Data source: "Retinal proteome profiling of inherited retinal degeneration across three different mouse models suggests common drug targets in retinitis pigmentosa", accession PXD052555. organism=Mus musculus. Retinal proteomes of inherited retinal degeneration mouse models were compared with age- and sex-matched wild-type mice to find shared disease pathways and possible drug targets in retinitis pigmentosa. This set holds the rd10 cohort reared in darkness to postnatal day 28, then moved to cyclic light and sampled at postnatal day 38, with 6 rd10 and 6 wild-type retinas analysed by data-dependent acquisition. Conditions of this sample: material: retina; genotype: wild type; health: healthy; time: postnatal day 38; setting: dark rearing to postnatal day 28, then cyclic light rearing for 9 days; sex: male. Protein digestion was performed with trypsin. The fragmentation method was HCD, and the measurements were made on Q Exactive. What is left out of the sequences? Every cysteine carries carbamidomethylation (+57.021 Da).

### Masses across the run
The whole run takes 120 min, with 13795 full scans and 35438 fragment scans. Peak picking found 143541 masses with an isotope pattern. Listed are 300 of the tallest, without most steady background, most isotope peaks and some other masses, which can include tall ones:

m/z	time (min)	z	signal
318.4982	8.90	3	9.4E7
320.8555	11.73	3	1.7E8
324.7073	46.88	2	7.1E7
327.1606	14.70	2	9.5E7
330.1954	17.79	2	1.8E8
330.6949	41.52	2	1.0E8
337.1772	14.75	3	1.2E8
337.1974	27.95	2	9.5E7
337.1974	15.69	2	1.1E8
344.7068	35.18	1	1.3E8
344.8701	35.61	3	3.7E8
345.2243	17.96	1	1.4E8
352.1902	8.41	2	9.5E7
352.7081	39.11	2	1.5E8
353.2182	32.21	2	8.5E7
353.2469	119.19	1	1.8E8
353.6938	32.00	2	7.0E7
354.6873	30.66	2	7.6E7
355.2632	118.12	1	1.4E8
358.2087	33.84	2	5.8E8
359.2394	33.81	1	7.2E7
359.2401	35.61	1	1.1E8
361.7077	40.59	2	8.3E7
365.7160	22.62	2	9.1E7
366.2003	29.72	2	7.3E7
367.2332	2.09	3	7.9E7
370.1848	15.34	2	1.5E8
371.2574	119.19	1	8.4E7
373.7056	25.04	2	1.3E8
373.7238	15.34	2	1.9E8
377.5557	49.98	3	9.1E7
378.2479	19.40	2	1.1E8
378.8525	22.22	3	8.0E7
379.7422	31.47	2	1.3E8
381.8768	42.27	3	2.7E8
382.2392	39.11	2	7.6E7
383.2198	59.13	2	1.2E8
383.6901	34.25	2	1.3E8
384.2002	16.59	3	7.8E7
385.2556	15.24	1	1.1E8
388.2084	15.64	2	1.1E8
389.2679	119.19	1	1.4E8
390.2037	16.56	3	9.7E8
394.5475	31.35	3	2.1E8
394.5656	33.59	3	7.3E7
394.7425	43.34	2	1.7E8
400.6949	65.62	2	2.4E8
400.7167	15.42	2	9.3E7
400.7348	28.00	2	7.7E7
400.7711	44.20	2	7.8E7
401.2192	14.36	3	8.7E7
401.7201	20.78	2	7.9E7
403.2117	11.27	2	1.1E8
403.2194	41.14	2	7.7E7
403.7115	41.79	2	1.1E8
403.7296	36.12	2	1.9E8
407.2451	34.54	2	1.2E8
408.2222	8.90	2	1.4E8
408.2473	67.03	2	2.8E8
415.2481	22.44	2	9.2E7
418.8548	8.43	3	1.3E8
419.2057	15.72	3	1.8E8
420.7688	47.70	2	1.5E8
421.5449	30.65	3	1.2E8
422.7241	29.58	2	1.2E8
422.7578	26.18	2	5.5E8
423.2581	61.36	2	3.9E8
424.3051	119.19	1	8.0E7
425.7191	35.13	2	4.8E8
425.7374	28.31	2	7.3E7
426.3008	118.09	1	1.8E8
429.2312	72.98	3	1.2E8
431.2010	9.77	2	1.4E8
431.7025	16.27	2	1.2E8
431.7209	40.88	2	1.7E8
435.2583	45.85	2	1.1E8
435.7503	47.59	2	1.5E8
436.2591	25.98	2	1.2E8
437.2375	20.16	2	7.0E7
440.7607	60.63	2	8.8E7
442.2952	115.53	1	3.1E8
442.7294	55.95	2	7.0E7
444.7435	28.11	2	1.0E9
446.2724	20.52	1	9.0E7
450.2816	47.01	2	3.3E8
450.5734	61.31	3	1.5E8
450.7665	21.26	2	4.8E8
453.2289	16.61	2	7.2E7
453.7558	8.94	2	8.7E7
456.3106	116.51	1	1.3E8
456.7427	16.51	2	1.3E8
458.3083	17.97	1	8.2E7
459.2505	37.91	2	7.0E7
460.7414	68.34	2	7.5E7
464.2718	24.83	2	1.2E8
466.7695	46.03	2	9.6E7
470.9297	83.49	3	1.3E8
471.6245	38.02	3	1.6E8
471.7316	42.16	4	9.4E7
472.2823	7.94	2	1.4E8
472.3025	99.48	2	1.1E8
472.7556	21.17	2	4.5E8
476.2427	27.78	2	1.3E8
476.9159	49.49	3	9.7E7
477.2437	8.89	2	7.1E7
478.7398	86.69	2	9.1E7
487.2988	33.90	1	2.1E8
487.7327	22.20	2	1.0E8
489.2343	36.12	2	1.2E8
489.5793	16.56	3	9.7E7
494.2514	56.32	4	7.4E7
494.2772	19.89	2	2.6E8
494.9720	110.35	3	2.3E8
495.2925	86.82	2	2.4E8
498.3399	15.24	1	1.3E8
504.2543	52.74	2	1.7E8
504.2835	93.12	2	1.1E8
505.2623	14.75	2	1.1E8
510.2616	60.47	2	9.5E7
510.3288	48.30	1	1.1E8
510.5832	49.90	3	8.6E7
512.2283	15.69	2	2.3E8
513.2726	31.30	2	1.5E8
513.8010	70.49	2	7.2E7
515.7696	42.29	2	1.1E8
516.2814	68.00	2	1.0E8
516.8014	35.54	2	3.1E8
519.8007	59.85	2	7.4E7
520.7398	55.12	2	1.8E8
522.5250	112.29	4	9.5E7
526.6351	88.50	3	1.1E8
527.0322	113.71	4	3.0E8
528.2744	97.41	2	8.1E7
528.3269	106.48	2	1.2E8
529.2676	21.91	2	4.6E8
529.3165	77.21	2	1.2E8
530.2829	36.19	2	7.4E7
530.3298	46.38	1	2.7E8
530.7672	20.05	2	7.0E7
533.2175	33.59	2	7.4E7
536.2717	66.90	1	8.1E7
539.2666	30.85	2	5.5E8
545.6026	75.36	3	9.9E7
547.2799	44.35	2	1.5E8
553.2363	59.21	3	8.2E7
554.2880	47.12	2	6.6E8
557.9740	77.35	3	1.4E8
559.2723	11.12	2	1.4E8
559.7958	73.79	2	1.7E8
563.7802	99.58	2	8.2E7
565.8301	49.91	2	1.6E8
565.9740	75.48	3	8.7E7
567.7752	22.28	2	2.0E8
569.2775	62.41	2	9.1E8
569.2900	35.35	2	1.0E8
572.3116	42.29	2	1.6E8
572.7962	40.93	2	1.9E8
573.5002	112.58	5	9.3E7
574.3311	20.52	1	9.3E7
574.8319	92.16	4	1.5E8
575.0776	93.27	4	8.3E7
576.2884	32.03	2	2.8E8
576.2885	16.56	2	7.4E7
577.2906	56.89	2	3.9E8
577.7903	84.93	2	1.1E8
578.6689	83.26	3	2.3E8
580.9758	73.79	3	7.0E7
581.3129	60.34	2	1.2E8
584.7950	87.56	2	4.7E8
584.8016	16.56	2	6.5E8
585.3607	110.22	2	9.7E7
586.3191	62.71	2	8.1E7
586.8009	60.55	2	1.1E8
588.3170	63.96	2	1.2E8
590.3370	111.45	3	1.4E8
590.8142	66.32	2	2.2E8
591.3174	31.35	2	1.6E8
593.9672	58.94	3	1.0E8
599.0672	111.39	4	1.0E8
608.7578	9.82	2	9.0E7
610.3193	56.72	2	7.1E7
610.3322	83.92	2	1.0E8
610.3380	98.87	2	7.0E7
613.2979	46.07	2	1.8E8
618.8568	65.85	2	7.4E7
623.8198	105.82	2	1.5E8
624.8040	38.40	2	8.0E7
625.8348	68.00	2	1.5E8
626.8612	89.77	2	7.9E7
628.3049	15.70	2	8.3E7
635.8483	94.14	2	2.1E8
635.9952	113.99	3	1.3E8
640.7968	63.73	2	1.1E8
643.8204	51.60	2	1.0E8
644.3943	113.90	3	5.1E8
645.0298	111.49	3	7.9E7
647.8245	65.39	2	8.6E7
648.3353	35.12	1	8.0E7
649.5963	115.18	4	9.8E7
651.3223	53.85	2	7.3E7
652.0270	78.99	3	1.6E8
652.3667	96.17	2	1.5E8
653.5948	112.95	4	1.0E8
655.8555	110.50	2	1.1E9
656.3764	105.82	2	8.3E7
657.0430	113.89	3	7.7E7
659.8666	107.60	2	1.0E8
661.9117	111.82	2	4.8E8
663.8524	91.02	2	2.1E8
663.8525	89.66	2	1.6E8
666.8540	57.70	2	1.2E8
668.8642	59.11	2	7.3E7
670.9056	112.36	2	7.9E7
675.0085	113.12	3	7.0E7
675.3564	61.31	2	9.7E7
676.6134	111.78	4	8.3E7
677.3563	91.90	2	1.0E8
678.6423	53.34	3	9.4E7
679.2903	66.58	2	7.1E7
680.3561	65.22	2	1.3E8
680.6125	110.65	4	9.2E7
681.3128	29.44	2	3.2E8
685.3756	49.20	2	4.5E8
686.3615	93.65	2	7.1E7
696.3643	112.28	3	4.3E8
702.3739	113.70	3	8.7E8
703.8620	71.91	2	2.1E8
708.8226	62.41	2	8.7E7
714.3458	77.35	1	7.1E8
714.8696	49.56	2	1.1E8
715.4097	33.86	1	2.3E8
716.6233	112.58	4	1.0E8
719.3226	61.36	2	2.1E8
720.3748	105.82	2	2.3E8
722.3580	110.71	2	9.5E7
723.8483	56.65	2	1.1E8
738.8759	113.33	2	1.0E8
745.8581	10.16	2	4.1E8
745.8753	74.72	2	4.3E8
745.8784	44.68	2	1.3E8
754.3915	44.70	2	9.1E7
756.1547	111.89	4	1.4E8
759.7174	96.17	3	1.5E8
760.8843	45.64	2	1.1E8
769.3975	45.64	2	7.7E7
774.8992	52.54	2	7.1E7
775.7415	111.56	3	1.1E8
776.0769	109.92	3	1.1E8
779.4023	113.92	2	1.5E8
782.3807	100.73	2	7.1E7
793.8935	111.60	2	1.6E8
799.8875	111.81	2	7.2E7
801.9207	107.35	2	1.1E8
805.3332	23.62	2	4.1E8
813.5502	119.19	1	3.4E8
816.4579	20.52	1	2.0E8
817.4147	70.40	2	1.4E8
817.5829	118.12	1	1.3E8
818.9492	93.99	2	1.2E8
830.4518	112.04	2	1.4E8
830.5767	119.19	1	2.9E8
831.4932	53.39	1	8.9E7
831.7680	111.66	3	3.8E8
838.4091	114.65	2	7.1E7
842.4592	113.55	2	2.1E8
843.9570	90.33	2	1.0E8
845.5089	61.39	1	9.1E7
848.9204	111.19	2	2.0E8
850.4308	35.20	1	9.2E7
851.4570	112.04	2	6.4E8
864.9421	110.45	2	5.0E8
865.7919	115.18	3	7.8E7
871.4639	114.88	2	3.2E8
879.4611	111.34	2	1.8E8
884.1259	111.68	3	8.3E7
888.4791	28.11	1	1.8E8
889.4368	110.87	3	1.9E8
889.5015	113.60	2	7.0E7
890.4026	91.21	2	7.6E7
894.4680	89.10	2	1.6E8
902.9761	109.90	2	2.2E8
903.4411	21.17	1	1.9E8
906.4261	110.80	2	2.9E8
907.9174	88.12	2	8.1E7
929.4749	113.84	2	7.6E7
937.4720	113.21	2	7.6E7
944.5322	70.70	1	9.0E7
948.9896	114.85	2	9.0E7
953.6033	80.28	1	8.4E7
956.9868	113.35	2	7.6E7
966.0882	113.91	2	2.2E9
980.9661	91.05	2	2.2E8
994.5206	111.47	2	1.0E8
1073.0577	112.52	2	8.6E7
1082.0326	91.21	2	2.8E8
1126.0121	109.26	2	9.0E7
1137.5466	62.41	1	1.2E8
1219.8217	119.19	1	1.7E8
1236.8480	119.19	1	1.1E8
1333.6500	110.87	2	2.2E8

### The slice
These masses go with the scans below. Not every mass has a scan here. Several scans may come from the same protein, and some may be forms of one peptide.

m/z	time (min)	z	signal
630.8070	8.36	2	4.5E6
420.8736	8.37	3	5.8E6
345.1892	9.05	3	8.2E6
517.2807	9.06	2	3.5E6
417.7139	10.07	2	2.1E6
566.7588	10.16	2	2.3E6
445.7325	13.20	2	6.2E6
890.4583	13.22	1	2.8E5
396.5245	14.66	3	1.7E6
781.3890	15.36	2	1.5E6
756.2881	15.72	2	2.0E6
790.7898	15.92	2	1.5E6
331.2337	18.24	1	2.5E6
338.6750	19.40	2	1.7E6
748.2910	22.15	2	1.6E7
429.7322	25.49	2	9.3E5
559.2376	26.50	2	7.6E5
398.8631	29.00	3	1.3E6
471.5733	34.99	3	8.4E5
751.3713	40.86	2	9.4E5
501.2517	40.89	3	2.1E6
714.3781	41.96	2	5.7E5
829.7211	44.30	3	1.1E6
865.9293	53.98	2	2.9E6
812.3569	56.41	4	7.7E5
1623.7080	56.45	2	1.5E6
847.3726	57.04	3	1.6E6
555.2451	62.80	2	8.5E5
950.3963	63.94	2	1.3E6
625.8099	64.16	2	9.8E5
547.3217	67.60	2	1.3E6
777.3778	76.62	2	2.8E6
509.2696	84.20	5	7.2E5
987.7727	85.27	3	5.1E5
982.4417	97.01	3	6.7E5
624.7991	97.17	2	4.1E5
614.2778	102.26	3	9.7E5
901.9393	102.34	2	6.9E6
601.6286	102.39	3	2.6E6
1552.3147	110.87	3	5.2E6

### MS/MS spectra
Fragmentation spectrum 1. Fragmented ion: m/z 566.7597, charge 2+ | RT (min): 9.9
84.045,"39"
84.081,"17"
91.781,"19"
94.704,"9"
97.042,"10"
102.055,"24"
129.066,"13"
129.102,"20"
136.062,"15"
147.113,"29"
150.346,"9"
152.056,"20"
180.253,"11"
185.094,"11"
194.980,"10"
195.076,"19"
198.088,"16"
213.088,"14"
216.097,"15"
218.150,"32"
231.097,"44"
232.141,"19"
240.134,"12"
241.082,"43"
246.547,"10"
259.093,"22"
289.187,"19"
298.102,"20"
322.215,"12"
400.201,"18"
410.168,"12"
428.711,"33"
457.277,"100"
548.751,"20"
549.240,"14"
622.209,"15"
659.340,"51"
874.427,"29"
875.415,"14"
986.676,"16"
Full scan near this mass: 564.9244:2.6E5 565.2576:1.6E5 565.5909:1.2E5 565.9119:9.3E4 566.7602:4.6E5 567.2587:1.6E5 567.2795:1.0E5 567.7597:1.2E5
Match: EEGGTSDPAAAK
How sure: firm, 99%
Identified fragments: {"y1": 147.113, "y2": 218.150, "y3": 289.187, "y5": 457.277, "y7": 659.340, "y10": 874.427, "b2": 259.093, "y1-H2O": 129.102, "y9-H2O++": 400.201, "y10-H2O++": 428.711, "b2-H2O": 241.082, "b3-H2O": 298.102, "a1": 102.055, "a2": 231.097, "internal GGT-H2O": 198.088, "internal DP": 213.088, "internal GGT": 216.097, "internal PAA": 240.134, "immonium E-H2O": 84.045, "immonium K-NH3": 84.081}

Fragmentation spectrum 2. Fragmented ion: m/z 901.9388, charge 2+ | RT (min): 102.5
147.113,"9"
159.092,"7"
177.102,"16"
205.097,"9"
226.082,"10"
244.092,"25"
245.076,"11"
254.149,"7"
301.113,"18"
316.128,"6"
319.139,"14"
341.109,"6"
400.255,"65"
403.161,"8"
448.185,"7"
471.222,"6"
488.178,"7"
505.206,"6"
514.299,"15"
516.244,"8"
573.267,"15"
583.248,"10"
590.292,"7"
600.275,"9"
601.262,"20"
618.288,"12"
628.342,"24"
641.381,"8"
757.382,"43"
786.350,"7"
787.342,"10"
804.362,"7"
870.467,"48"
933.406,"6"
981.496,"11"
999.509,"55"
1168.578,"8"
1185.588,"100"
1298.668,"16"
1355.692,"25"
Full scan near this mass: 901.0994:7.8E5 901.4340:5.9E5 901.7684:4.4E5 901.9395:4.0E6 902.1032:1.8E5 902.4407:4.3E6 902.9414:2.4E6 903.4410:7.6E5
Match: GFNEGLWEIENNPGVK
How sure: firm, 99%
Identified fragments: {"y1": 147.113, "y4": 400.255, "y5": 514.299, "y6": 628.342, "y7": 757.382, "y8": 870.467, "y9": 999.509, "y10": 1185.588, "y11": 1298.668, "y12": 1355.692, "b2": 205.097, "b3": 319.139, "b4": 448.185, "b5": 505.206, "b6": 618.288, "b7": 804.362, "b8": 933.406, "y9-H2O": 981.496, "b5-NH3": 488.178, "b6-H2O": 600.275, "b6-NH3": 601.262, "b7-H2O": 786.350, "b7-NH3": 787.342, "a2": 177.102, "a6": 590.292, "internal NE-H2O": 226.082, "internal NE": 244.092, "internal PGV": 254.149, "internal NEG": 301.113, "internal WE": 316.128, "internal IENN": 471.222, "immonium W": 159.092}

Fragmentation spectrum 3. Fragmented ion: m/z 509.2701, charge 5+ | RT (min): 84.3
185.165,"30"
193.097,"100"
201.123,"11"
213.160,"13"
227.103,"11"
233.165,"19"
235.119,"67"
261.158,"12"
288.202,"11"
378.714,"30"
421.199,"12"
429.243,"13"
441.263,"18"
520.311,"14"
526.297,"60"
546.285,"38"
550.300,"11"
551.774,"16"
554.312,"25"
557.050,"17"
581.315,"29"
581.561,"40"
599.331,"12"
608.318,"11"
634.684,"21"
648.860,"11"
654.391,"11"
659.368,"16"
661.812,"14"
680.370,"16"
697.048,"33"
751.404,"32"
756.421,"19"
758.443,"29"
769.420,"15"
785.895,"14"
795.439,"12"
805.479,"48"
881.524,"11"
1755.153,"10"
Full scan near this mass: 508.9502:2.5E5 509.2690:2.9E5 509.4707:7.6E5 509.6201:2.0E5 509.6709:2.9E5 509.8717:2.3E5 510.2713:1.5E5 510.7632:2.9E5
Match: GYPHWPARIDELPEGAVKPPANK
How sure: good, 90%
Identified fragments: {"y2": 261.158, "y4": 429.243, "y5": 526.297, "y6": 654.391, "y9": 881.524, "y9++": 441.263, "y11++": 554.312, "y18+++": 634.684, "b11++": 661.812, "a2": 193.097, "internal PHW": 421.199}
Probable second peptide in the scan: EVARLEAPLEELR (3+), giving y2 288.202, y4 546.285, y5 659.368, y6 756.421, b7 769.420

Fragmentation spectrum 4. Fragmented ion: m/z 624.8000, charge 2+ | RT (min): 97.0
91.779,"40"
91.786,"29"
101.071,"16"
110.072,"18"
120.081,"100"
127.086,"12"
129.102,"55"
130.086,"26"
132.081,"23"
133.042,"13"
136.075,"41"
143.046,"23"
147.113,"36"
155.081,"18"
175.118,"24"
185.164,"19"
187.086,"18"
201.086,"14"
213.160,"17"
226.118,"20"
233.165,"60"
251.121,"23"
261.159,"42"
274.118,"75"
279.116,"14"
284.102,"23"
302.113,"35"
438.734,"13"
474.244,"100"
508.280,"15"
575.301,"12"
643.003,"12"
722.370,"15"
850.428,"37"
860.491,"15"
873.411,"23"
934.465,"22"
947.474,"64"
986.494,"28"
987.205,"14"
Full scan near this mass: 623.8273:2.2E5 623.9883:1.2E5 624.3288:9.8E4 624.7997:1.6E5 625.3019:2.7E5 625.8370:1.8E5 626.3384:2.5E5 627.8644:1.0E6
Match: DWPGAFEEGLK
How sure: firm, 99%
Identified fragments: {"y1": 147.113, "y5": 575.301, "y6": 722.370, "y8": 850.428, "y9": 947.474, "y9++": 474.244, "b2": 302.113, "y1-H2O": 129.102, "y1-NH3": 130.086, "b2-H2O": 284.102, "a2": 274.118, "internal PG-CO": 127.086, "internal PG": 155.081, "internal PGA": 226.118, "immonium F": 120.081}

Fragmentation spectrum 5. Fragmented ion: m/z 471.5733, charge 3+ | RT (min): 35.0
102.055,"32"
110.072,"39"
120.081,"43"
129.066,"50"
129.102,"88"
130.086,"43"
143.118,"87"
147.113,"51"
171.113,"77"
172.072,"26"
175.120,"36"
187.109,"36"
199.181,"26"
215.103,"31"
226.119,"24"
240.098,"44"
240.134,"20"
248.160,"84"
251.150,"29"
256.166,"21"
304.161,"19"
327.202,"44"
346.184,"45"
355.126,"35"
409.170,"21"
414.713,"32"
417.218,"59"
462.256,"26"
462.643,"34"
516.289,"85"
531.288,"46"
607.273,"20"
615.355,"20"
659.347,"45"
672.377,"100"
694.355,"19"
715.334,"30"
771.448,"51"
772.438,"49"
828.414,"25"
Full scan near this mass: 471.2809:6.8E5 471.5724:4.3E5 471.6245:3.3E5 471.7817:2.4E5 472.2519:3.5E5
Match: EQDVLLSHQDTK
How sure: good, 90%
Identified fragments: {"y1": 147.113, "y2": 248.160, "y6": 715.334, "y7": 828.414, "y7++": 414.713, "y1-H2O": 129.102, "y1-NH3": 130.086, "y8-H2O++": 462.256, "b2-H2O": 240.098, "b3-H2O": 355.126, "a1": 102.055, "immonium H": 110.072}
Probable second peptide in the scan: AVVGVVAGGGR (2+), giving b2 171.113, y1 175.120, b4 327.202, y4 346.184, y5 417.218, y6 516.289, y7 615.355, y8 672.377, y9 771.448

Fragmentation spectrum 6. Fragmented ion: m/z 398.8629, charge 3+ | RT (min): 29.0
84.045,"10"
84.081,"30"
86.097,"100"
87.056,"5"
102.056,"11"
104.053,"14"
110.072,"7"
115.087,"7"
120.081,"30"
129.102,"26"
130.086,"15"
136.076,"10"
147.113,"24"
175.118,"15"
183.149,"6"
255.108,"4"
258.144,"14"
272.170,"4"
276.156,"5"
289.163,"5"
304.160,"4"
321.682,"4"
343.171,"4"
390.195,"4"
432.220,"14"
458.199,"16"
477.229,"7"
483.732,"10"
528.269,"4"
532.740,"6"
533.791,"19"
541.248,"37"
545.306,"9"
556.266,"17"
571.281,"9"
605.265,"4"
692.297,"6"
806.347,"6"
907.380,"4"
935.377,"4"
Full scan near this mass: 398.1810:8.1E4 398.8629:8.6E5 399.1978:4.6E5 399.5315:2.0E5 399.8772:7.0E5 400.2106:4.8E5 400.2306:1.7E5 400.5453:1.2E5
Match: IDRADFSNEK
How sure: firm, 99%
Identified fragments: {"y1": 147.113, "y2": 276.156, "y3": 390.195, "y4": 477.229, "y8++": 483.732, "y9++": 541.248, "b5": 571.281, "y1-H2O": 129.102, "y1-NH3": 130.086, "y2-H2O": 258.144, "y9-NH3++": 532.740, "internal DRA": 343.171, "internal DRAD": 458.199, "immonium E-H2O": 84.045, "immonium K-NH3": 84.081, "immonium L/I": 86.097, "immonium N": 87.056, "immonium E": 102.056, "immonium F": 120.081}

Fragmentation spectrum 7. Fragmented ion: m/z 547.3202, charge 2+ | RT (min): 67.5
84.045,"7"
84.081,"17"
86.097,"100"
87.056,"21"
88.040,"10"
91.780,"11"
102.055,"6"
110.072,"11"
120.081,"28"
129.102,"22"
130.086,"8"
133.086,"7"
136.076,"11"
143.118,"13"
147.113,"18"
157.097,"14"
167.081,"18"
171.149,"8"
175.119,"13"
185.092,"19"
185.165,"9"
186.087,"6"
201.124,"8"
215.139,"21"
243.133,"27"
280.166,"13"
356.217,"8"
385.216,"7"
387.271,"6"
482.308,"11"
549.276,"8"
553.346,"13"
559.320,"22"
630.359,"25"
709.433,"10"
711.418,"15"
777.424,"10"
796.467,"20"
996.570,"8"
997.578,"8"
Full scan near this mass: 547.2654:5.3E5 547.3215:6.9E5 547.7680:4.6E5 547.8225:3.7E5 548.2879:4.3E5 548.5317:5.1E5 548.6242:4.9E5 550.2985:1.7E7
Match: PSLSGVAPLPR
How sure: firm, 99%
Identified fragments: {"y1": 175.119, "y4": 482.308, "y5": 553.346, "y7": 709.433, "y8": 796.467, "b2": 185.092, "b2-H2O": 167.081, "b3-H2O": 280.166, "a2": 157.097, "immonium L/I": 86.097}

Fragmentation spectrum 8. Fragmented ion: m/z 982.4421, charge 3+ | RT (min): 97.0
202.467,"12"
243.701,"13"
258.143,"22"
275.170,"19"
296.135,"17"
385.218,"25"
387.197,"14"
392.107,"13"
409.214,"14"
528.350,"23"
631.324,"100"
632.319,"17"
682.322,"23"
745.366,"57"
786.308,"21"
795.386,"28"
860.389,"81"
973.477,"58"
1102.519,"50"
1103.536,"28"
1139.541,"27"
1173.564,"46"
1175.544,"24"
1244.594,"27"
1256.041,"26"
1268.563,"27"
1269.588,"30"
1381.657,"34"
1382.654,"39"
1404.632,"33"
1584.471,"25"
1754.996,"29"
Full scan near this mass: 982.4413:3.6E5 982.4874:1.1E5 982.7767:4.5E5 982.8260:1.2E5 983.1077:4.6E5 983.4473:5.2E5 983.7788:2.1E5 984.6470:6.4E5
Match: ASHLGSELGGTEELCCAAELDNPMQQK
How sure: firm, 99%
Identified fragments: {"y2": 275.170, "y5": 631.324, "y6": 745.366, "y7": 860.389, "y8": 973.477, "y9": 1102.519, "y10": 1173.564, "y11": 1244.594, "y12": 1404.632, "b3": 296.135, "b4": 409.214, "b7": 682.322, "b8": 795.386, "b12": 1139.541, "b13": 1268.563, "b14": 1381.657, "y2-NH3": 258.143, "y3-H2O": 385.218, "internal CCA": 392.107, "b14 isotope": 1382.654}

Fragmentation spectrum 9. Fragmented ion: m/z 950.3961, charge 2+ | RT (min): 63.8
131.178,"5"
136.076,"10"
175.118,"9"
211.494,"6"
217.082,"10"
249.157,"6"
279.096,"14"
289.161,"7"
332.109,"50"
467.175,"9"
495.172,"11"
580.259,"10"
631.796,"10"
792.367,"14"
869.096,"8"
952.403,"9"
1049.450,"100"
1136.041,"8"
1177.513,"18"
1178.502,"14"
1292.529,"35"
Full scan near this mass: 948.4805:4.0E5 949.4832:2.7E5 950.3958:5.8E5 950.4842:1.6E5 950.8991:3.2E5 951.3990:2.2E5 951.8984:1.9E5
Match: TDDYLDQPCCETINR
How sure: firm, 99%
Identified fragments: {"y1": 175.118, "y2": 289.161, "y6": 792.367, "y7": 952.403, "y8": 1049.450, "y9": 1177.513, "y10": 1292.529, "b2": 217.082, "b3": 332.109, "b4": 495.172, "y9-H2O++": 580.259, "a4": 467.175, "internal DY": 279.096, "immonium Y": 136.076}

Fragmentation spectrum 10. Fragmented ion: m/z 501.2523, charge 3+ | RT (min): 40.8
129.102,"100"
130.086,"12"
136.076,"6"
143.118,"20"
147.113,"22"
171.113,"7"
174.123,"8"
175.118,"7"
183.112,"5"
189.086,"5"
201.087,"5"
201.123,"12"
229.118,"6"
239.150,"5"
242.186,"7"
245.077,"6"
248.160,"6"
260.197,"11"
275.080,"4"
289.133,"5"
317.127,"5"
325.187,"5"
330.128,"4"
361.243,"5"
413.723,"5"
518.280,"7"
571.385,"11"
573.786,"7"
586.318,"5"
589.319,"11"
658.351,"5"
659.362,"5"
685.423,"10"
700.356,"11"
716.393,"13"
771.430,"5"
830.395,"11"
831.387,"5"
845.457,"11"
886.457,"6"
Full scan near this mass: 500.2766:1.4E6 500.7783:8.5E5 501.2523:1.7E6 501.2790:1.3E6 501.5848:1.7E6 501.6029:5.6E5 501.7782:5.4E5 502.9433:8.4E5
Match: KLPSQDDEAEELK
How sure: good, 90%
Identified fragments: {"y1": 147.113, "y2": 260.197, "y4": 518.280, "y5": 589.319, "b2": 242.186, "y1-H2O": 129.102, "y1-NH3": 130.086, "y6-H2O": 700.356}

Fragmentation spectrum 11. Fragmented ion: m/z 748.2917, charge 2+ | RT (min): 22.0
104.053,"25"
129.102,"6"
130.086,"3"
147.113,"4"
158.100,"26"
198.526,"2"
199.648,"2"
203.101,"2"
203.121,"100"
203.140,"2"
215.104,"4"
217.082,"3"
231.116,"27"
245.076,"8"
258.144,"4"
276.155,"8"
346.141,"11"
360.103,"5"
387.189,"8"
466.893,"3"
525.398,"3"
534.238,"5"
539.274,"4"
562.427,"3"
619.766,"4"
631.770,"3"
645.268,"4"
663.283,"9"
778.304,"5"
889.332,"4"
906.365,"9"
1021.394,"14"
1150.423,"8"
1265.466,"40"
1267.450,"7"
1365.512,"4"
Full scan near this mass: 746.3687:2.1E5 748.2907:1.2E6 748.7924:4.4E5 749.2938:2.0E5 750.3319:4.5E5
Match: MVDEDQDEEEEK
How sure: firm, 99%
Identified fragments: {"y1": 147.113, "y2": 276.155, "y4": 534.238, "y5": 663.283, "y6": 778.304, "y7": 906.365, "y8": 1021.394, "y9": 1150.423, "y10": 1265.466, "b2": 231.116, "b3": 346.141, "y1-H2O": 129.102, "y1-NH3": 130.086, "y2-H2O": 258.144, "y3-H2O": 387.189, "y5-H2O": 645.268, "y7-NH3": 889.332, "a2": 203.121, "internal VD": 215.104, "internal DE-CO": 217.082, "internal DE": 245.076, "internal DED": 360.103, "immonium M": 104.053}

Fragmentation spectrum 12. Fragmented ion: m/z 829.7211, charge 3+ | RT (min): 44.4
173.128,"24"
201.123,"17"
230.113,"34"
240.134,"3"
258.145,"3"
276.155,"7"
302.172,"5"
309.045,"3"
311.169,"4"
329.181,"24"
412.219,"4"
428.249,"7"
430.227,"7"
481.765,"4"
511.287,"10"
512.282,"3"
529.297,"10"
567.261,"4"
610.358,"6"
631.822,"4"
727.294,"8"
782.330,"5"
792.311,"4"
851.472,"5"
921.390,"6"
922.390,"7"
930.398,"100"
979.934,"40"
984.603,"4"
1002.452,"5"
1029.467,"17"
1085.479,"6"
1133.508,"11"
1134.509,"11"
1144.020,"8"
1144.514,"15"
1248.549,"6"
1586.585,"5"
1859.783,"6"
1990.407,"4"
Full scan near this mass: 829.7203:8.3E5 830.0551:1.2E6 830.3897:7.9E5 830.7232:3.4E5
Match: TVTQVVPAEGQEN(+0.98)GQREEEEEK
How sure: good, 90%
Identified fragments: {"y2": 276.155, "y9": 1133.508, "y9++": 567.261, "y16": 1859.783, "y16++": 930.398, "y17++": 979.934, "y18++": 1029.467, "y20++": 1144.020, "b2": 201.123, "b3": 302.172, "b4": 430.227, "b5": 529.297, "y2-H2O": 258.145, "y16-H2O++": 921.390, "b4-H2O": 412.219, "b5-H2O": 511.287, "b6-H2O": 610.358, "a2": 173.128, "internal TQ": 230.113, "internal VTQ-H2O": 311.169, "internal VTQ": 329.181, "internal VTQV": 428.249, "y9 isotope": 1134.509, "y20++ isotope": 1144.514}

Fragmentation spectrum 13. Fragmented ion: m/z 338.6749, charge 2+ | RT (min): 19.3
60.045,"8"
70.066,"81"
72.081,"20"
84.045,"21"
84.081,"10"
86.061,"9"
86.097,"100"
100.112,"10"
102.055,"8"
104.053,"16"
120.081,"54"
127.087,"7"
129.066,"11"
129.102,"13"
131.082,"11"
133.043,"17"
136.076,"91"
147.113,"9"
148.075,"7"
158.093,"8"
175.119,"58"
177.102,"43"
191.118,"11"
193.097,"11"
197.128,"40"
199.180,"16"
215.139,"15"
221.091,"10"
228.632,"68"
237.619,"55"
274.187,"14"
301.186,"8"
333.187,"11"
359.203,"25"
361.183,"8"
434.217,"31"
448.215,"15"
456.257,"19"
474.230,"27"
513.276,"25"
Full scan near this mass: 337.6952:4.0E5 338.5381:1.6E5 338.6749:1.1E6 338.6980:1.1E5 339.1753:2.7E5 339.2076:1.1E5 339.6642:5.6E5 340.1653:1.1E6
Match: no reliable match

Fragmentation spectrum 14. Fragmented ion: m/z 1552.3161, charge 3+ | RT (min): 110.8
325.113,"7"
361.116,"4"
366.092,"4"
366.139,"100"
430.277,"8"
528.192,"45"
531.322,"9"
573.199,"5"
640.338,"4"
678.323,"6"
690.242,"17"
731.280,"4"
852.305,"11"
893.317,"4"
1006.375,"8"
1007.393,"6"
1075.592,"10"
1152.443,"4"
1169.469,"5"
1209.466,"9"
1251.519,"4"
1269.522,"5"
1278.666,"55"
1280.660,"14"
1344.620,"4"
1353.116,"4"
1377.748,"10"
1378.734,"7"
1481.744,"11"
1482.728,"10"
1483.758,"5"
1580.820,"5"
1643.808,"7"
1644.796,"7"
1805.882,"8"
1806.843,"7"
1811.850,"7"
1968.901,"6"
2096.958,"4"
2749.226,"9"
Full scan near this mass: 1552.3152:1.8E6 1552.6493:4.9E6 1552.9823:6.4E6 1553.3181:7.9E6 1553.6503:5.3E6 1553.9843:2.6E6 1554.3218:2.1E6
Match: none found

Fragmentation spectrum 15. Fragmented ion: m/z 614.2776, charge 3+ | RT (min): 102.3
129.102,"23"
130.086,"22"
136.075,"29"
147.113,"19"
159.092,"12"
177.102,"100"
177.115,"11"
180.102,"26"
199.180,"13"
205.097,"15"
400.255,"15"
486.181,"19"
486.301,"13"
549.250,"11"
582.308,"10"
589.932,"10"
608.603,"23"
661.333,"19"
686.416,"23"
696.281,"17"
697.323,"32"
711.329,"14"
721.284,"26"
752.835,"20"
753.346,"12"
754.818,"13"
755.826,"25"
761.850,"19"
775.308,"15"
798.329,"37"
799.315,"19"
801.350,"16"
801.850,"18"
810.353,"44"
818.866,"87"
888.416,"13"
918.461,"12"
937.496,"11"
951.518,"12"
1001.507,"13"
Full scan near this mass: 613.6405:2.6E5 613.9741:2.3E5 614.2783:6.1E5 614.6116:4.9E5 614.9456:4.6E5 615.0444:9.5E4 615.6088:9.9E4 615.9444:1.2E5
Match: GFNEGLWEIENNPGVK and a calcium ion in place of two protons (+37.947 Da), position not fixed by the fragments
How sure: tentative, 40%
Identified fragments: {"y1": 147.113, "y4": 400.255, "y12++": 697.323, "y13++": 761.850, "y14++": 818.866, "b2": 205.097, "y1-H2O": 129.102, "y1-NH3": 130.086, "y13-H2O++": 752.835, "y14-NH3++": 810.353, "a2": 177.102, "precursor-NH3+++": 608.603, "immonium W": 159.092}

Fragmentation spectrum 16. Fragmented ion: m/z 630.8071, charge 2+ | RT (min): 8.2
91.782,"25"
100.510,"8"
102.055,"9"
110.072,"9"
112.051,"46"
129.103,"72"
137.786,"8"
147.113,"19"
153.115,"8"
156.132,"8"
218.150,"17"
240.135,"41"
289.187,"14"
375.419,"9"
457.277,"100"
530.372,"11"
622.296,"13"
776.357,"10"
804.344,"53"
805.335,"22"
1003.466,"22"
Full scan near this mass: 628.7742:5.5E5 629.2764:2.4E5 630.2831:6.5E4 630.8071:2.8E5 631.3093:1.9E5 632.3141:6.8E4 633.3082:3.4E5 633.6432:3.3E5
Compared with scan 1, this peptide measures about 128.09 Da heavier. Shared peaks include scan 1's y1, y2, y3 and y5.
Match: KEEGGTSDPAAAK
How sure: good, 90%
Identified fragments: {"y1": 147.113, "y2": 218.150, "y3": 289.187, "y5": 457.277, "y11": 1003.466, "b8": 804.344, "y1-H2O": 129.103, "b2-H2O": 240.135, "precursor-NH3++": 622.296, "immonium E": 102.055}

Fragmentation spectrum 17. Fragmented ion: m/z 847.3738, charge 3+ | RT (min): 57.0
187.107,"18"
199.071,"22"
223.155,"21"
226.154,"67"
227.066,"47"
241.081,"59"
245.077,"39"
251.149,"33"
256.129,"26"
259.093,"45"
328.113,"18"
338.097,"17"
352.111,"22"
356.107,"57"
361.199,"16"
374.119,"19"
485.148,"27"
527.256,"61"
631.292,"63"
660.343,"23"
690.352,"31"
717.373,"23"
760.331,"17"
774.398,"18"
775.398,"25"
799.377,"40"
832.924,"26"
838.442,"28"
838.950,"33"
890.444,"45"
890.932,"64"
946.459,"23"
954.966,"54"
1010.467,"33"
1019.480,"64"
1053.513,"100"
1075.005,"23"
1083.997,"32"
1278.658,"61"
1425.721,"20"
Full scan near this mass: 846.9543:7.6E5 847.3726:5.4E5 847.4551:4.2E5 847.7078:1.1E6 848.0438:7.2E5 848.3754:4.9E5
Match: EDEEEEDDVATPKPPVEPEEEK
How sure: firm, 99%
Identified fragments: {"y5": 631.292, "y6": 760.331, "y9": 1053.513, "y9++": 527.256, "y11": 1278.658, "y12++": 690.352, "y14++": 775.398, "y15++": 832.924, "y16++": 890.444, "y17++": 954.966, "y18++": 1019.480, "y19++": 1083.997, "b2": 245.077, "b3": 374.119, "y13-NH3++": 717.373, "y17-NH3++": 946.459, "y18-H2O++": 1010.467, "y19-H2O++": 1075.005, "b2-H2O": 227.066, "b3-H2O": 356.107, "b4-H2O": 485.148, "internal PK": 226.154, "internal EE-H2O": 241.081, "internal EE": 259.093}

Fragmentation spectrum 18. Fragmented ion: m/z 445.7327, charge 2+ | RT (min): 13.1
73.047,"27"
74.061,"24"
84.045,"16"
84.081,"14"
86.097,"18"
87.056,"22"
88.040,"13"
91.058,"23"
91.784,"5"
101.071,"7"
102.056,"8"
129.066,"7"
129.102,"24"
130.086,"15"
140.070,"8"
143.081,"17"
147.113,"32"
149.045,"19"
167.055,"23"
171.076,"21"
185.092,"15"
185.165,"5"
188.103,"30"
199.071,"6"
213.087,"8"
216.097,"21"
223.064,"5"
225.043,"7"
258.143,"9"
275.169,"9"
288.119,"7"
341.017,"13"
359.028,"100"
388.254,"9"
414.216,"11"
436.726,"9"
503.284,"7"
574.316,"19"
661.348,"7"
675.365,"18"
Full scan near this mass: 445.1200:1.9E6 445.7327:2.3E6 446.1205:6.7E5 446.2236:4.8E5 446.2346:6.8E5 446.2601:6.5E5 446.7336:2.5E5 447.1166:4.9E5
Match: NTTADLQK
How sure: firm, 99%
Identified fragments: {"y1": 147.113, "y2": 275.169, "y3": 388.254, "y4": 503.284, "y5": 574.316, "y6": 675.365, "b2": 216.097, "y1-H2O": 129.102, "y1-NH3": 130.086, "y2-NH3": 258.143, "b2-NH3": 199.071, "a1": 87.056, "a2": 188.103, "precursor-H2O++": 436.726, "internal TAD": 288.119, "immonium T": 74.061, "immonium Q-NH3": 84.045, "immonium K-NH3": 84.081, "immonium L/I": 86.097, "immonium D": 88.040, "immonium Q": 101.071}

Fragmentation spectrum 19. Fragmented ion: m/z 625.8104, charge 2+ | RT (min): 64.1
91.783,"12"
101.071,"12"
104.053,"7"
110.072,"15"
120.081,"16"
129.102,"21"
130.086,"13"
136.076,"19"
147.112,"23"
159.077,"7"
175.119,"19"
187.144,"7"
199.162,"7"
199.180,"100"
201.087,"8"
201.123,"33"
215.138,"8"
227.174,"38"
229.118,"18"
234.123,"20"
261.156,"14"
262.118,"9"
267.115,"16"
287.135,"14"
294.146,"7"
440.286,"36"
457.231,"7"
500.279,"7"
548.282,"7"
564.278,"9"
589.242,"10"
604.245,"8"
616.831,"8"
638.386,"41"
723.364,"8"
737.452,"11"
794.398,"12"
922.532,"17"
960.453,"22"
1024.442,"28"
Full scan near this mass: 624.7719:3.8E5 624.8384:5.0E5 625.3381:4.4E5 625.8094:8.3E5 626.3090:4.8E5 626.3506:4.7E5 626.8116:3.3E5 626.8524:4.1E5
Match: LIDDMVAQAM(+15.99)K
How sure: good, 90%
Alternatives: LIDDM(+15.99)VAQAMK, speculative, 10%
Identified fragments (top candidate): {"y1": 147.112, "y2": 294.146, "y5": 564.278, "y7": 794.398, "y9": 1024.442, "b2": 227.174, "b4": 457.231, "y1-H2O": 129.102, "y1-NH3": 130.086, "y5-CH4SO": 500.279, "a2": 199.180, "immonium Q": 101.071, "immonium M": 104.053}
Probable second peptide in the scan: DLTGQVPTPPVK (2+), giving b2 229.118, y4 440.286, y6 638.386, y7 737.452, y9 922.532

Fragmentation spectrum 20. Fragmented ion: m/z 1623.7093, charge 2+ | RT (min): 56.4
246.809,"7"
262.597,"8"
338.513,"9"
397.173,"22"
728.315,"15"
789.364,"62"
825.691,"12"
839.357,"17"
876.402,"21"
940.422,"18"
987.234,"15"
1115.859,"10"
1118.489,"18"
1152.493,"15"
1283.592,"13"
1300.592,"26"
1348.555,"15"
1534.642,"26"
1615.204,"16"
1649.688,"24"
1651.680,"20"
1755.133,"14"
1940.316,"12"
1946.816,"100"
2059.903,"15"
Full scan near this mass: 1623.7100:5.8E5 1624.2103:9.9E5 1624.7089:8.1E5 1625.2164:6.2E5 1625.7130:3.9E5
Match: QADVADQQTTELPAEN(+0.98)GETENQSPASEEEK
How sure: good, 90%
Identified fragments: {"y7": 789.364, "y8": 876.402, "y10": 1118.489, "y14": 1534.642, "y15": 1649.688, "y18": 1946.816, "y19": 2059.903, "b7": 728.315, "b12": 1300.592, "b4-NH3": 397.173, "b8-NH3": 839.357, "b12-NH3": 1283.592, "precursor-NH3++": 1615.204}

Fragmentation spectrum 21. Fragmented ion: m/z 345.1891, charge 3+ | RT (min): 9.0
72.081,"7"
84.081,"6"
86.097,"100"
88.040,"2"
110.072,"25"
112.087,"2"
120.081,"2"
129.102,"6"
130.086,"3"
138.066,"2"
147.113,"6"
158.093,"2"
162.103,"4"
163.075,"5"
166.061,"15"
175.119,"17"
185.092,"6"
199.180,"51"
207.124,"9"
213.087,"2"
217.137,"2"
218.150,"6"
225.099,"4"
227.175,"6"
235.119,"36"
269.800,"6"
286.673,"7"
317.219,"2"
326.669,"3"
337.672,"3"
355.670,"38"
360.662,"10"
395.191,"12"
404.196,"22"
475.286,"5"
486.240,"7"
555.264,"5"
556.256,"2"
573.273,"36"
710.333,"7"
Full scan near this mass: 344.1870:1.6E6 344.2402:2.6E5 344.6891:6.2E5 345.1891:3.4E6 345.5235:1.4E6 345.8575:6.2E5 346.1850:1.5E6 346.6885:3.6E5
Match: LIPHSSSHR
How sure: firm, 99%
Identified fragments: {"y1": 175.119, "y4": 486.240, "y5": 573.273, "y6": 710.333, "y6++": 355.670, "y7++": 404.196, "y7+++": 269.800, "b2": 227.175, "y1-NH3": 158.093, "y5-H2O": 555.264, "y7-H2O++": 395.191, "a2": 199.180, "internal PH-CO": 207.124, "internal HS": 225.099, "internal PH": 235.119, "immonium L/I": 86.097, "immonium H": 110.072, "immonium R-NH3": 112.087}

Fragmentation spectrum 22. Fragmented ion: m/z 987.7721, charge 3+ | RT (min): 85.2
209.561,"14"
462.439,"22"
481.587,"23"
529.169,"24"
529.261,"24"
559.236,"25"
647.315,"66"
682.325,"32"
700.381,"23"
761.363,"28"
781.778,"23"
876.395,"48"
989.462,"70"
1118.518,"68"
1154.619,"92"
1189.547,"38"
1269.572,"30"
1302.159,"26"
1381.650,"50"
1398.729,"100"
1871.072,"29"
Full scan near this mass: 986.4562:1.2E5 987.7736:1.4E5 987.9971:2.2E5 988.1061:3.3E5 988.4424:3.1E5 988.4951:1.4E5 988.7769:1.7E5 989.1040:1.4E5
Relative to scan 8, this peptide measures about 15.99 Da heavier. The peaks in common include that scan's b7 and b14. Shifted by that mass: that scan's y5 to 647.315, y6 to 761.363, y7 to 876.395, y8 to 989.462, y9 to 1118.518.
Match: ASHLGSELGGTEELCCAAELDNPM(+15.99)QQK
How sure: good, 90%
Identified fragments: {"y5": 647.315, "y6": 761.363, "y7": 876.395, "y8": 989.462, "y9": 1118.518, "y10": 1189.547, "b7": 682.325, "b14": 1381.650}

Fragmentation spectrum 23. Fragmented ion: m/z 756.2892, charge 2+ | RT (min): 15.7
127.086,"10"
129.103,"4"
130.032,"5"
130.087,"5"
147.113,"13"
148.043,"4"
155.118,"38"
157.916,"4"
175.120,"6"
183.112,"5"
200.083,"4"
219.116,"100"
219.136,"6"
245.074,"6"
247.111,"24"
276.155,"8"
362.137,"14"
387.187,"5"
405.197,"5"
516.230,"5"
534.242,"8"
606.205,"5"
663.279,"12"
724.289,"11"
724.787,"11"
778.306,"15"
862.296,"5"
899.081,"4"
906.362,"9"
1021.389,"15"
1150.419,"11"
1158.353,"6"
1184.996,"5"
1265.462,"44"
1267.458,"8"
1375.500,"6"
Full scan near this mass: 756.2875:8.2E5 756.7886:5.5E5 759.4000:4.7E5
Compared with scan 11, this peptide measures about 16.00 Da heavier. The peaks in common include scan 11's y2, y4, y5, y6, y7, y8, y9 and y10. Moved by the same mass: scan 11's b2 to 247.111, b3 to 362.137.
Match: M(+15.99)VDEDQDEEEEK
How sure: firm, 99%
Identified fragments: {"y1": 147.113, "y2": 276.155, "y3": 405.197, "y4": 534.242, "y5": 663.279, "y6": 778.306, "y7": 906.362, "y8": 1021.389, "y9": 1150.419, "y10": 1265.462, "b2": 247.111, "b3": 362.137, "b5": 606.205, "y1-H2O": 129.103, "y1-NH3": 130.087, "y3-H2O": 387.187, "y4-H2O": 516.230, "b2-CH4SO": 183.112, "a2": 219.116, "precursor-CH4SO++": 724.289, "internal DE": 245.074, "precursor-CH4SO++ isotope": 724.787}

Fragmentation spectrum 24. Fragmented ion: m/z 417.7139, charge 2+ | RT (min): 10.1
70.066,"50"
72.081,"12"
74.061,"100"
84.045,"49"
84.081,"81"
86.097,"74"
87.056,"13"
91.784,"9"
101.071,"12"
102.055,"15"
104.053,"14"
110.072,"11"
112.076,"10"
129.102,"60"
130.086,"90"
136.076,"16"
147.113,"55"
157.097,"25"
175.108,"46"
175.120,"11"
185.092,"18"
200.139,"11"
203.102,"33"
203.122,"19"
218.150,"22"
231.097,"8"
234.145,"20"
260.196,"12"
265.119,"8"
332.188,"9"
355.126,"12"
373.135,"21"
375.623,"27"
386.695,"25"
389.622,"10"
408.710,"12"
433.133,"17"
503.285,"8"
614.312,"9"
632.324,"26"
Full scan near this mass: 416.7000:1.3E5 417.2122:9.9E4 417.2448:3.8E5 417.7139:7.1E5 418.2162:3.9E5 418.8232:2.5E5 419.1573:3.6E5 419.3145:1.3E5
Match: TTEQDLK
How sure: speculative, 30%
Alternatives: TTEENIK, speculative, 30%
Identified fragments (top candidate): {"y1": 147.113, "y2": 260.196, "y4": 503.285, "y5": 632.324, "b2": 203.102, "y1-H2O": 129.102, "y1-NH3": 130.086, "y5-H2O": 614.312, "b2-H2O": 185.092, "a1": 74.061, "a2": 175.108, "precursor-H2O++": 408.710, "internal TE": 231.097, "internal EQD-H2O": 355.126, "internal EQD": 373.135, "immonium E-H2O": 84.045, "immonium K-NH3": 84.081, "immonium L/I": 86.097, "immonium Q": 101.071, "immonium E": 102.055}

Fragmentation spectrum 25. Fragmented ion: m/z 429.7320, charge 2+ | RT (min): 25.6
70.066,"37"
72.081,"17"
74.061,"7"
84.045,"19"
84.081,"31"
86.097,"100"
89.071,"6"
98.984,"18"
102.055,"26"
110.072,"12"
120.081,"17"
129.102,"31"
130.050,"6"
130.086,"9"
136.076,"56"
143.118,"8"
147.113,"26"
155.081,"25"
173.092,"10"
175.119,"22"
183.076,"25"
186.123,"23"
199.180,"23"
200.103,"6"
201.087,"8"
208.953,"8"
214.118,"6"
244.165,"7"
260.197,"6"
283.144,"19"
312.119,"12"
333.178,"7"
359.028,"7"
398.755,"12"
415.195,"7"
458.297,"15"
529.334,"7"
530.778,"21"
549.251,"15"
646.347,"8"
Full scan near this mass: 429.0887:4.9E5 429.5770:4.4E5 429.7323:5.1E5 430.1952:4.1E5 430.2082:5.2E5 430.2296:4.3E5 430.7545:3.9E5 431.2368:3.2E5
Match: EAEAPTLK
How sure: firm, 99%
Identified fragments: {"y1": 147.113, "y2": 260.197, "y4": 458.297, "y5": 529.334, "b2": 201.087, "y1-H2O": 129.102, "y1-NH3": 130.086, "b2-H2O": 183.076, "b3-H2O": 312.119, "a1": 102.055, "a2": 173.092, "immonium P": 70.066, "immonium T": 74.061, "immonium E-H2O": 84.045, "immonium K-NH3": 84.081, "immonium L/I": 86.097}

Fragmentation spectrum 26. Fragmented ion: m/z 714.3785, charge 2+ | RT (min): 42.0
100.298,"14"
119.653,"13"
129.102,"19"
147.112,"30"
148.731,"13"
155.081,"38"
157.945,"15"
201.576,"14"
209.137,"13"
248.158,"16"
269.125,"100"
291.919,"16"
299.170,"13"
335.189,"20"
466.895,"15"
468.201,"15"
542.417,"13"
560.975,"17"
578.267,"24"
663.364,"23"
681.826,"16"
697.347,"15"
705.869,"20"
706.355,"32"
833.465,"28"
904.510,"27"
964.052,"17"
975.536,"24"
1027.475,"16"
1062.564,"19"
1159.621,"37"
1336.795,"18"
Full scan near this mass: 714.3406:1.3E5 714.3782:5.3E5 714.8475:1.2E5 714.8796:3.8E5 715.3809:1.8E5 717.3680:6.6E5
Match: PGNPSAAAVQTVSTK
How sure: firm, 99%
Identified fragments: {"y1": 147.112, "y2": 248.158, "y3": 335.189, "y6": 663.364, "y8": 833.465, "y9": 904.510, "y10": 975.536, "y11": 1062.564, "y12": 1159.621, "b2": 155.081, "b3": 269.125, "y1-H2O": 129.102, "b7-NH3": 578.267, "precursor-NH3++": 705.869, "internal AVQ": 299.170}

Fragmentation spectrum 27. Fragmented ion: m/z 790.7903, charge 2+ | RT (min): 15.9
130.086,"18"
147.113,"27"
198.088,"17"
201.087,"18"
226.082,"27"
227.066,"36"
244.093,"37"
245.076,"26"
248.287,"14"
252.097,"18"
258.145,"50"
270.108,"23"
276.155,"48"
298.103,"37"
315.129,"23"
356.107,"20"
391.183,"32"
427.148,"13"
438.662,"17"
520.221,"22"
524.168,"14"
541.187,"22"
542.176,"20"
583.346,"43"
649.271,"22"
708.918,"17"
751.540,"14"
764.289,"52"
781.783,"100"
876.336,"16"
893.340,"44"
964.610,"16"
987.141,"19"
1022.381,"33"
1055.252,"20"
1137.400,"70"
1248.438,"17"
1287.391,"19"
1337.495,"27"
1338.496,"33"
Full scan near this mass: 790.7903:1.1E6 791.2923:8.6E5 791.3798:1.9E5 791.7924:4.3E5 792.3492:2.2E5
Match: QDAEDEEDEEDEK
How sure: firm, 99%
Identified fragments: {"y1": 147.113, "y2": 276.155, "y3": 391.183, "y4": 520.221, "y5": 649.271, "y6": 764.289, "y7": 893.340, "y8": 1022.381, "y9": 1137.400, "y11": 1337.495, "b2": 244.093, "b3": 315.129, "y1-NH3": 130.086, "y2-H2O": 258.145, "y7-NH3++": 438.662, "y10-H2O": 1248.438, "b2-H2O": 226.082, "b2-NH3": 227.066, "b3-NH3": 298.103, "b4-NH3": 427.148, "b5-H2O": 541.187, "b5-NH3": 542.176, "b11-H2O": 1287.391, "precursor-H2O++": 781.783, "internal AE": 201.087, "internal ED": 245.076, "y11 isotope": 1338.496}

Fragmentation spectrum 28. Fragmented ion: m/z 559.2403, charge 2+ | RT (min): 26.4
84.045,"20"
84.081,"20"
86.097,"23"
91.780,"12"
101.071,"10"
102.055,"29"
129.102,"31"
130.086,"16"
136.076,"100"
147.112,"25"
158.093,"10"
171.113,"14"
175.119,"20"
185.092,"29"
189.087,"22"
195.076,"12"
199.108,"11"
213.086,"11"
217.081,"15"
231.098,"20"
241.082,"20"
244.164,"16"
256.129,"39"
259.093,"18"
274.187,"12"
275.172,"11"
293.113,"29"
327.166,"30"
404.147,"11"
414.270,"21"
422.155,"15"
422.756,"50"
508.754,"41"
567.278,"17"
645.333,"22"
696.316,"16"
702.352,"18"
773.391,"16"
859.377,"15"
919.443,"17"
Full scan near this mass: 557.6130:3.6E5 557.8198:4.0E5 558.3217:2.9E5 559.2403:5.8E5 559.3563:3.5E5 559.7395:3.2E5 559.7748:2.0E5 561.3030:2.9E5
Match: EEYEEYQK
How sure: firm, 99%
Identified fragments: {"y1": 147.112, "y2": 275.172, "y4": 567.278, "y5": 696.316, "y6": 859.377, "b2": 259.093, "b3": 422.155, "y1-H2O": 129.102, "y1-NH3": 130.086, "b2-H2O": 241.082, "b3-H2O": 404.147, "a1": 102.055, "a2": 231.098, "immonium E-H2O": 84.045, "immonium K-NH3": 84.081, "immonium Q": 101.071, "immonium Y": 136.076}

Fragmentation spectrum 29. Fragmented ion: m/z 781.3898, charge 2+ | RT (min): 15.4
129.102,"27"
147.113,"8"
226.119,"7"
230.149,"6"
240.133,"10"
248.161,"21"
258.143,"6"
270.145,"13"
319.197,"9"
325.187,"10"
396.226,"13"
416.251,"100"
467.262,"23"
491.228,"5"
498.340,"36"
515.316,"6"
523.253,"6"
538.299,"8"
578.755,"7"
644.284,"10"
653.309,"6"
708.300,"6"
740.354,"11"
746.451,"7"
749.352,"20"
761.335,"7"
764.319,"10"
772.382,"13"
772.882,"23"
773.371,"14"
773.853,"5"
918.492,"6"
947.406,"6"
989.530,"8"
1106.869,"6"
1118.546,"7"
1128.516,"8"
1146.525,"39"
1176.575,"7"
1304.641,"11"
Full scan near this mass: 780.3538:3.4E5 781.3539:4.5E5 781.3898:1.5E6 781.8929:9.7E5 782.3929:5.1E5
Match: KEEGEATNSTVPATK
How sure: firm, 99%
Identified fragments: {"y1": 147.113, "y2": 248.161, "y3": 319.197, "y4": 416.251, "y5": 515.316, "y9": 918.492, "y10": 989.530, "y13": 1304.641, "b2": 258.143, "b6": 644.284, "b11": 1146.525, "y1-H2O": 129.102, "b2-H2O": 240.133, "b11-H2O": 1128.516, "a2": 230.149, "precursor-H2O++": 772.382, "precursor-NH3++": 772.882, "internal PAT": 270.145}

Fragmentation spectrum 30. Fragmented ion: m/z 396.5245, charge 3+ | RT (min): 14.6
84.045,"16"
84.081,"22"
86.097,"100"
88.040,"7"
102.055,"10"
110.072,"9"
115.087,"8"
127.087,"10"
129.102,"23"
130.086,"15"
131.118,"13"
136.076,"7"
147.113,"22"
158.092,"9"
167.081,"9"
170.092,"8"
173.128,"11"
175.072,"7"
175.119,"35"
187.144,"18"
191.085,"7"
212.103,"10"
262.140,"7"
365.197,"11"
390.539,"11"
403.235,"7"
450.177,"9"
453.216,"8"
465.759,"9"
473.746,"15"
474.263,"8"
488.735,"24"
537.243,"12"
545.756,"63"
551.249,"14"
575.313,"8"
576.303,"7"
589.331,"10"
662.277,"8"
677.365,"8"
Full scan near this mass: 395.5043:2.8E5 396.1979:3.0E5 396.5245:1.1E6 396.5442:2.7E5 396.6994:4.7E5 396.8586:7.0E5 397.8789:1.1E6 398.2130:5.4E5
Match: PNAAIRDCDR
How sure: firm, 99%
Identified fragments: {"y1": 175.119, "y3": 450.177, "y7++": 453.216, "y8++": 488.735, "y9++": 545.756, "b2": 212.103, "y1-NH3": 158.092, "y9-NH3++": 537.243, "immonium L/I": 86.097, "immonium D": 88.040}

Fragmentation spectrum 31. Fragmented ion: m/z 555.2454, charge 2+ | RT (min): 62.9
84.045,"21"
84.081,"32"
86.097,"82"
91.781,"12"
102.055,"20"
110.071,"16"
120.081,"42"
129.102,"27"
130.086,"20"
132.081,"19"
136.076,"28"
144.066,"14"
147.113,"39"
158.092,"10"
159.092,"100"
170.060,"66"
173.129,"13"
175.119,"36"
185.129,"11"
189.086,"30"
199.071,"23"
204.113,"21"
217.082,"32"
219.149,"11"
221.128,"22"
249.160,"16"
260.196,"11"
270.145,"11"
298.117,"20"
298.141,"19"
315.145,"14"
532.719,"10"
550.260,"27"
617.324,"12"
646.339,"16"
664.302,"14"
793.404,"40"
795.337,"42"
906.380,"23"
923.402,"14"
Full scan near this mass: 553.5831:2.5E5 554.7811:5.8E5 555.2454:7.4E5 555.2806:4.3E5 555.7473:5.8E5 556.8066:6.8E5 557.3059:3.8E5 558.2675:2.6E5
Match: WQMNPYDR
How sure: firm, 99%
Identified fragments: {"y1": 175.119, "y4": 550.260, "y5": 664.302, "y6": 795.337, "y7": 923.402, "b2": 315.145, "y1-NH3": 158.092, "y7-NH3": 906.380, "b2-NH3": 298.117, "immonium Q-NH3": 84.045, "immonium Y": 136.076, "immonium W": 159.092}

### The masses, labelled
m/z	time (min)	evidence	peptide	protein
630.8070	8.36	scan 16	KEEGGTSDPAAAK	Cplx4
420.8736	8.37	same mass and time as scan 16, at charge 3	KEEGGTSDPAAAK	Cplx4
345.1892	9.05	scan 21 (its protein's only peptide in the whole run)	LIPHSSSHR	Cryge (rests on one peptide)
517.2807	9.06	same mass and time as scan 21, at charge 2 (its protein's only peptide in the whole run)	LIPHSSSHR	Cryge (rests on one peptide)
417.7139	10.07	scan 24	TTEQDLK (only a guess)	Tardbp, if the peptide is right
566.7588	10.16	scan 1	EEGGTSDPAAAK	Cplx4
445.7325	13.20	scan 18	NTTADLQK	Hdgfl3
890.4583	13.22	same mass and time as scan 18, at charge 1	NTTADLQK	Hdgfl3
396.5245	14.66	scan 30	PNAAIRDCDR	St13
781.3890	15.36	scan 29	KEEGEATNSTVPATK	Cngb1
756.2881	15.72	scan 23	M(+15.99)VDEDQDEEEEK	Cplx4
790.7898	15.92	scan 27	QDAEDEEDEEDEK	Nudc
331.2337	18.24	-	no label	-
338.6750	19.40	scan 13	no label	-
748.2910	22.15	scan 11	MVDEDQDEEEEK	Cplx4
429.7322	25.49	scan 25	EAEAPTLK	Acin1
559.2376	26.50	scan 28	EEYEEYQK	Cplx4 (or a close relative)
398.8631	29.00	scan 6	IDRADFSNEK	Acyp2
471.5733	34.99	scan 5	EQDVLLSHQDTK	Ktn1
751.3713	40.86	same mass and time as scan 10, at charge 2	KLPSQDDEAEELK	Cngb1
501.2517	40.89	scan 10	KLPSQDDEAEELK	Cngb1
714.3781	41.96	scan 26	PGNPSAAAVQTVSTK	Eprs1
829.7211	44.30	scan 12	TVTQVVPAEGQEN(+0.98)GQREEEEEK	Acin1
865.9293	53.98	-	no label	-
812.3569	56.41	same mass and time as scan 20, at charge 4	QADVADQQTTELPAEN(+0.98)GETENQSPASEEEK	Hmgn1
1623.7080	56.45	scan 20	QADVADQQTTELPAEN(+0.98)GETENQSPASEEEK	Hmgn1
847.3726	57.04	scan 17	EDEEEEDDVATPKPPVEPEEEK	Dync1i2
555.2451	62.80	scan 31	WQMNPYDR	Ddx1
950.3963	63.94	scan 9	TDDYLDQPCCETINR	Gdi2
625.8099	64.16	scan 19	LIDDMVAQAM(+15.99)K (site uncertain)	Idh1
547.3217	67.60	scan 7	PSLSGVAPLPR	Hcfc1
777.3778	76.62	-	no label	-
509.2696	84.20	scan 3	GYPHWPARIDELPEGAVKPPANK	Hdgfl3
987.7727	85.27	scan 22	ASHLGSELGGTEELCCAAELDNPM(+15.99)QQK	C2cd2l
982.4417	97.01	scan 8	ASHLGSELGGTEELCCAAELDNPMQQK	C2cd2l
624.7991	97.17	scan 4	DWPGAFEEGLK	Pex5l
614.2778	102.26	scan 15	GFNEGLWEIENNPGVK and a calcium ion in place of two protons (+37.947 Da), position not fixed by the fragments (only a guess)	Hdgfl3, if the peptide is right
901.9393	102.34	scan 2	GFNEGLWEIENNPGVK	Hdgfl3
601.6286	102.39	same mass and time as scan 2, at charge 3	GFNEGLWEIENNPGVK	Hdgfl3
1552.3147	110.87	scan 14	no label	-

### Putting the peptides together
- Scans 1, 11, 16, 23 and 28: 4 peptides of Complexin-4 (Cplx4, Q80WM3). These scans cover residues 26-38, 43-50 and 109-120 of its 160 residues. 1 of the peptides could also come from a close relative.
- Scans 2, 3 and 18: 3 peptides of Hepatoma-derived growth factor-related protein 3 (Hdgfl3, Q9JMG7). These scans cover residues 21-43, 80-95 and 190-197 of its 202 residues. Scan 15 may belong here too.
- Scans 10 and 29: 2 peptides of Cyclic nucleotide-gated channel beta-1 (Cngb1, E1AZ71). These scans cover residues 524-538 and 590-602 of its 1325 residues.
- Scans 12 and 25: 2 peptides of Apoptotic chromatin condensation inducer in the nucleus (Acin1, Q9JIX8). These scans cover residues 297-304 and 920-941 of its 1338 residues.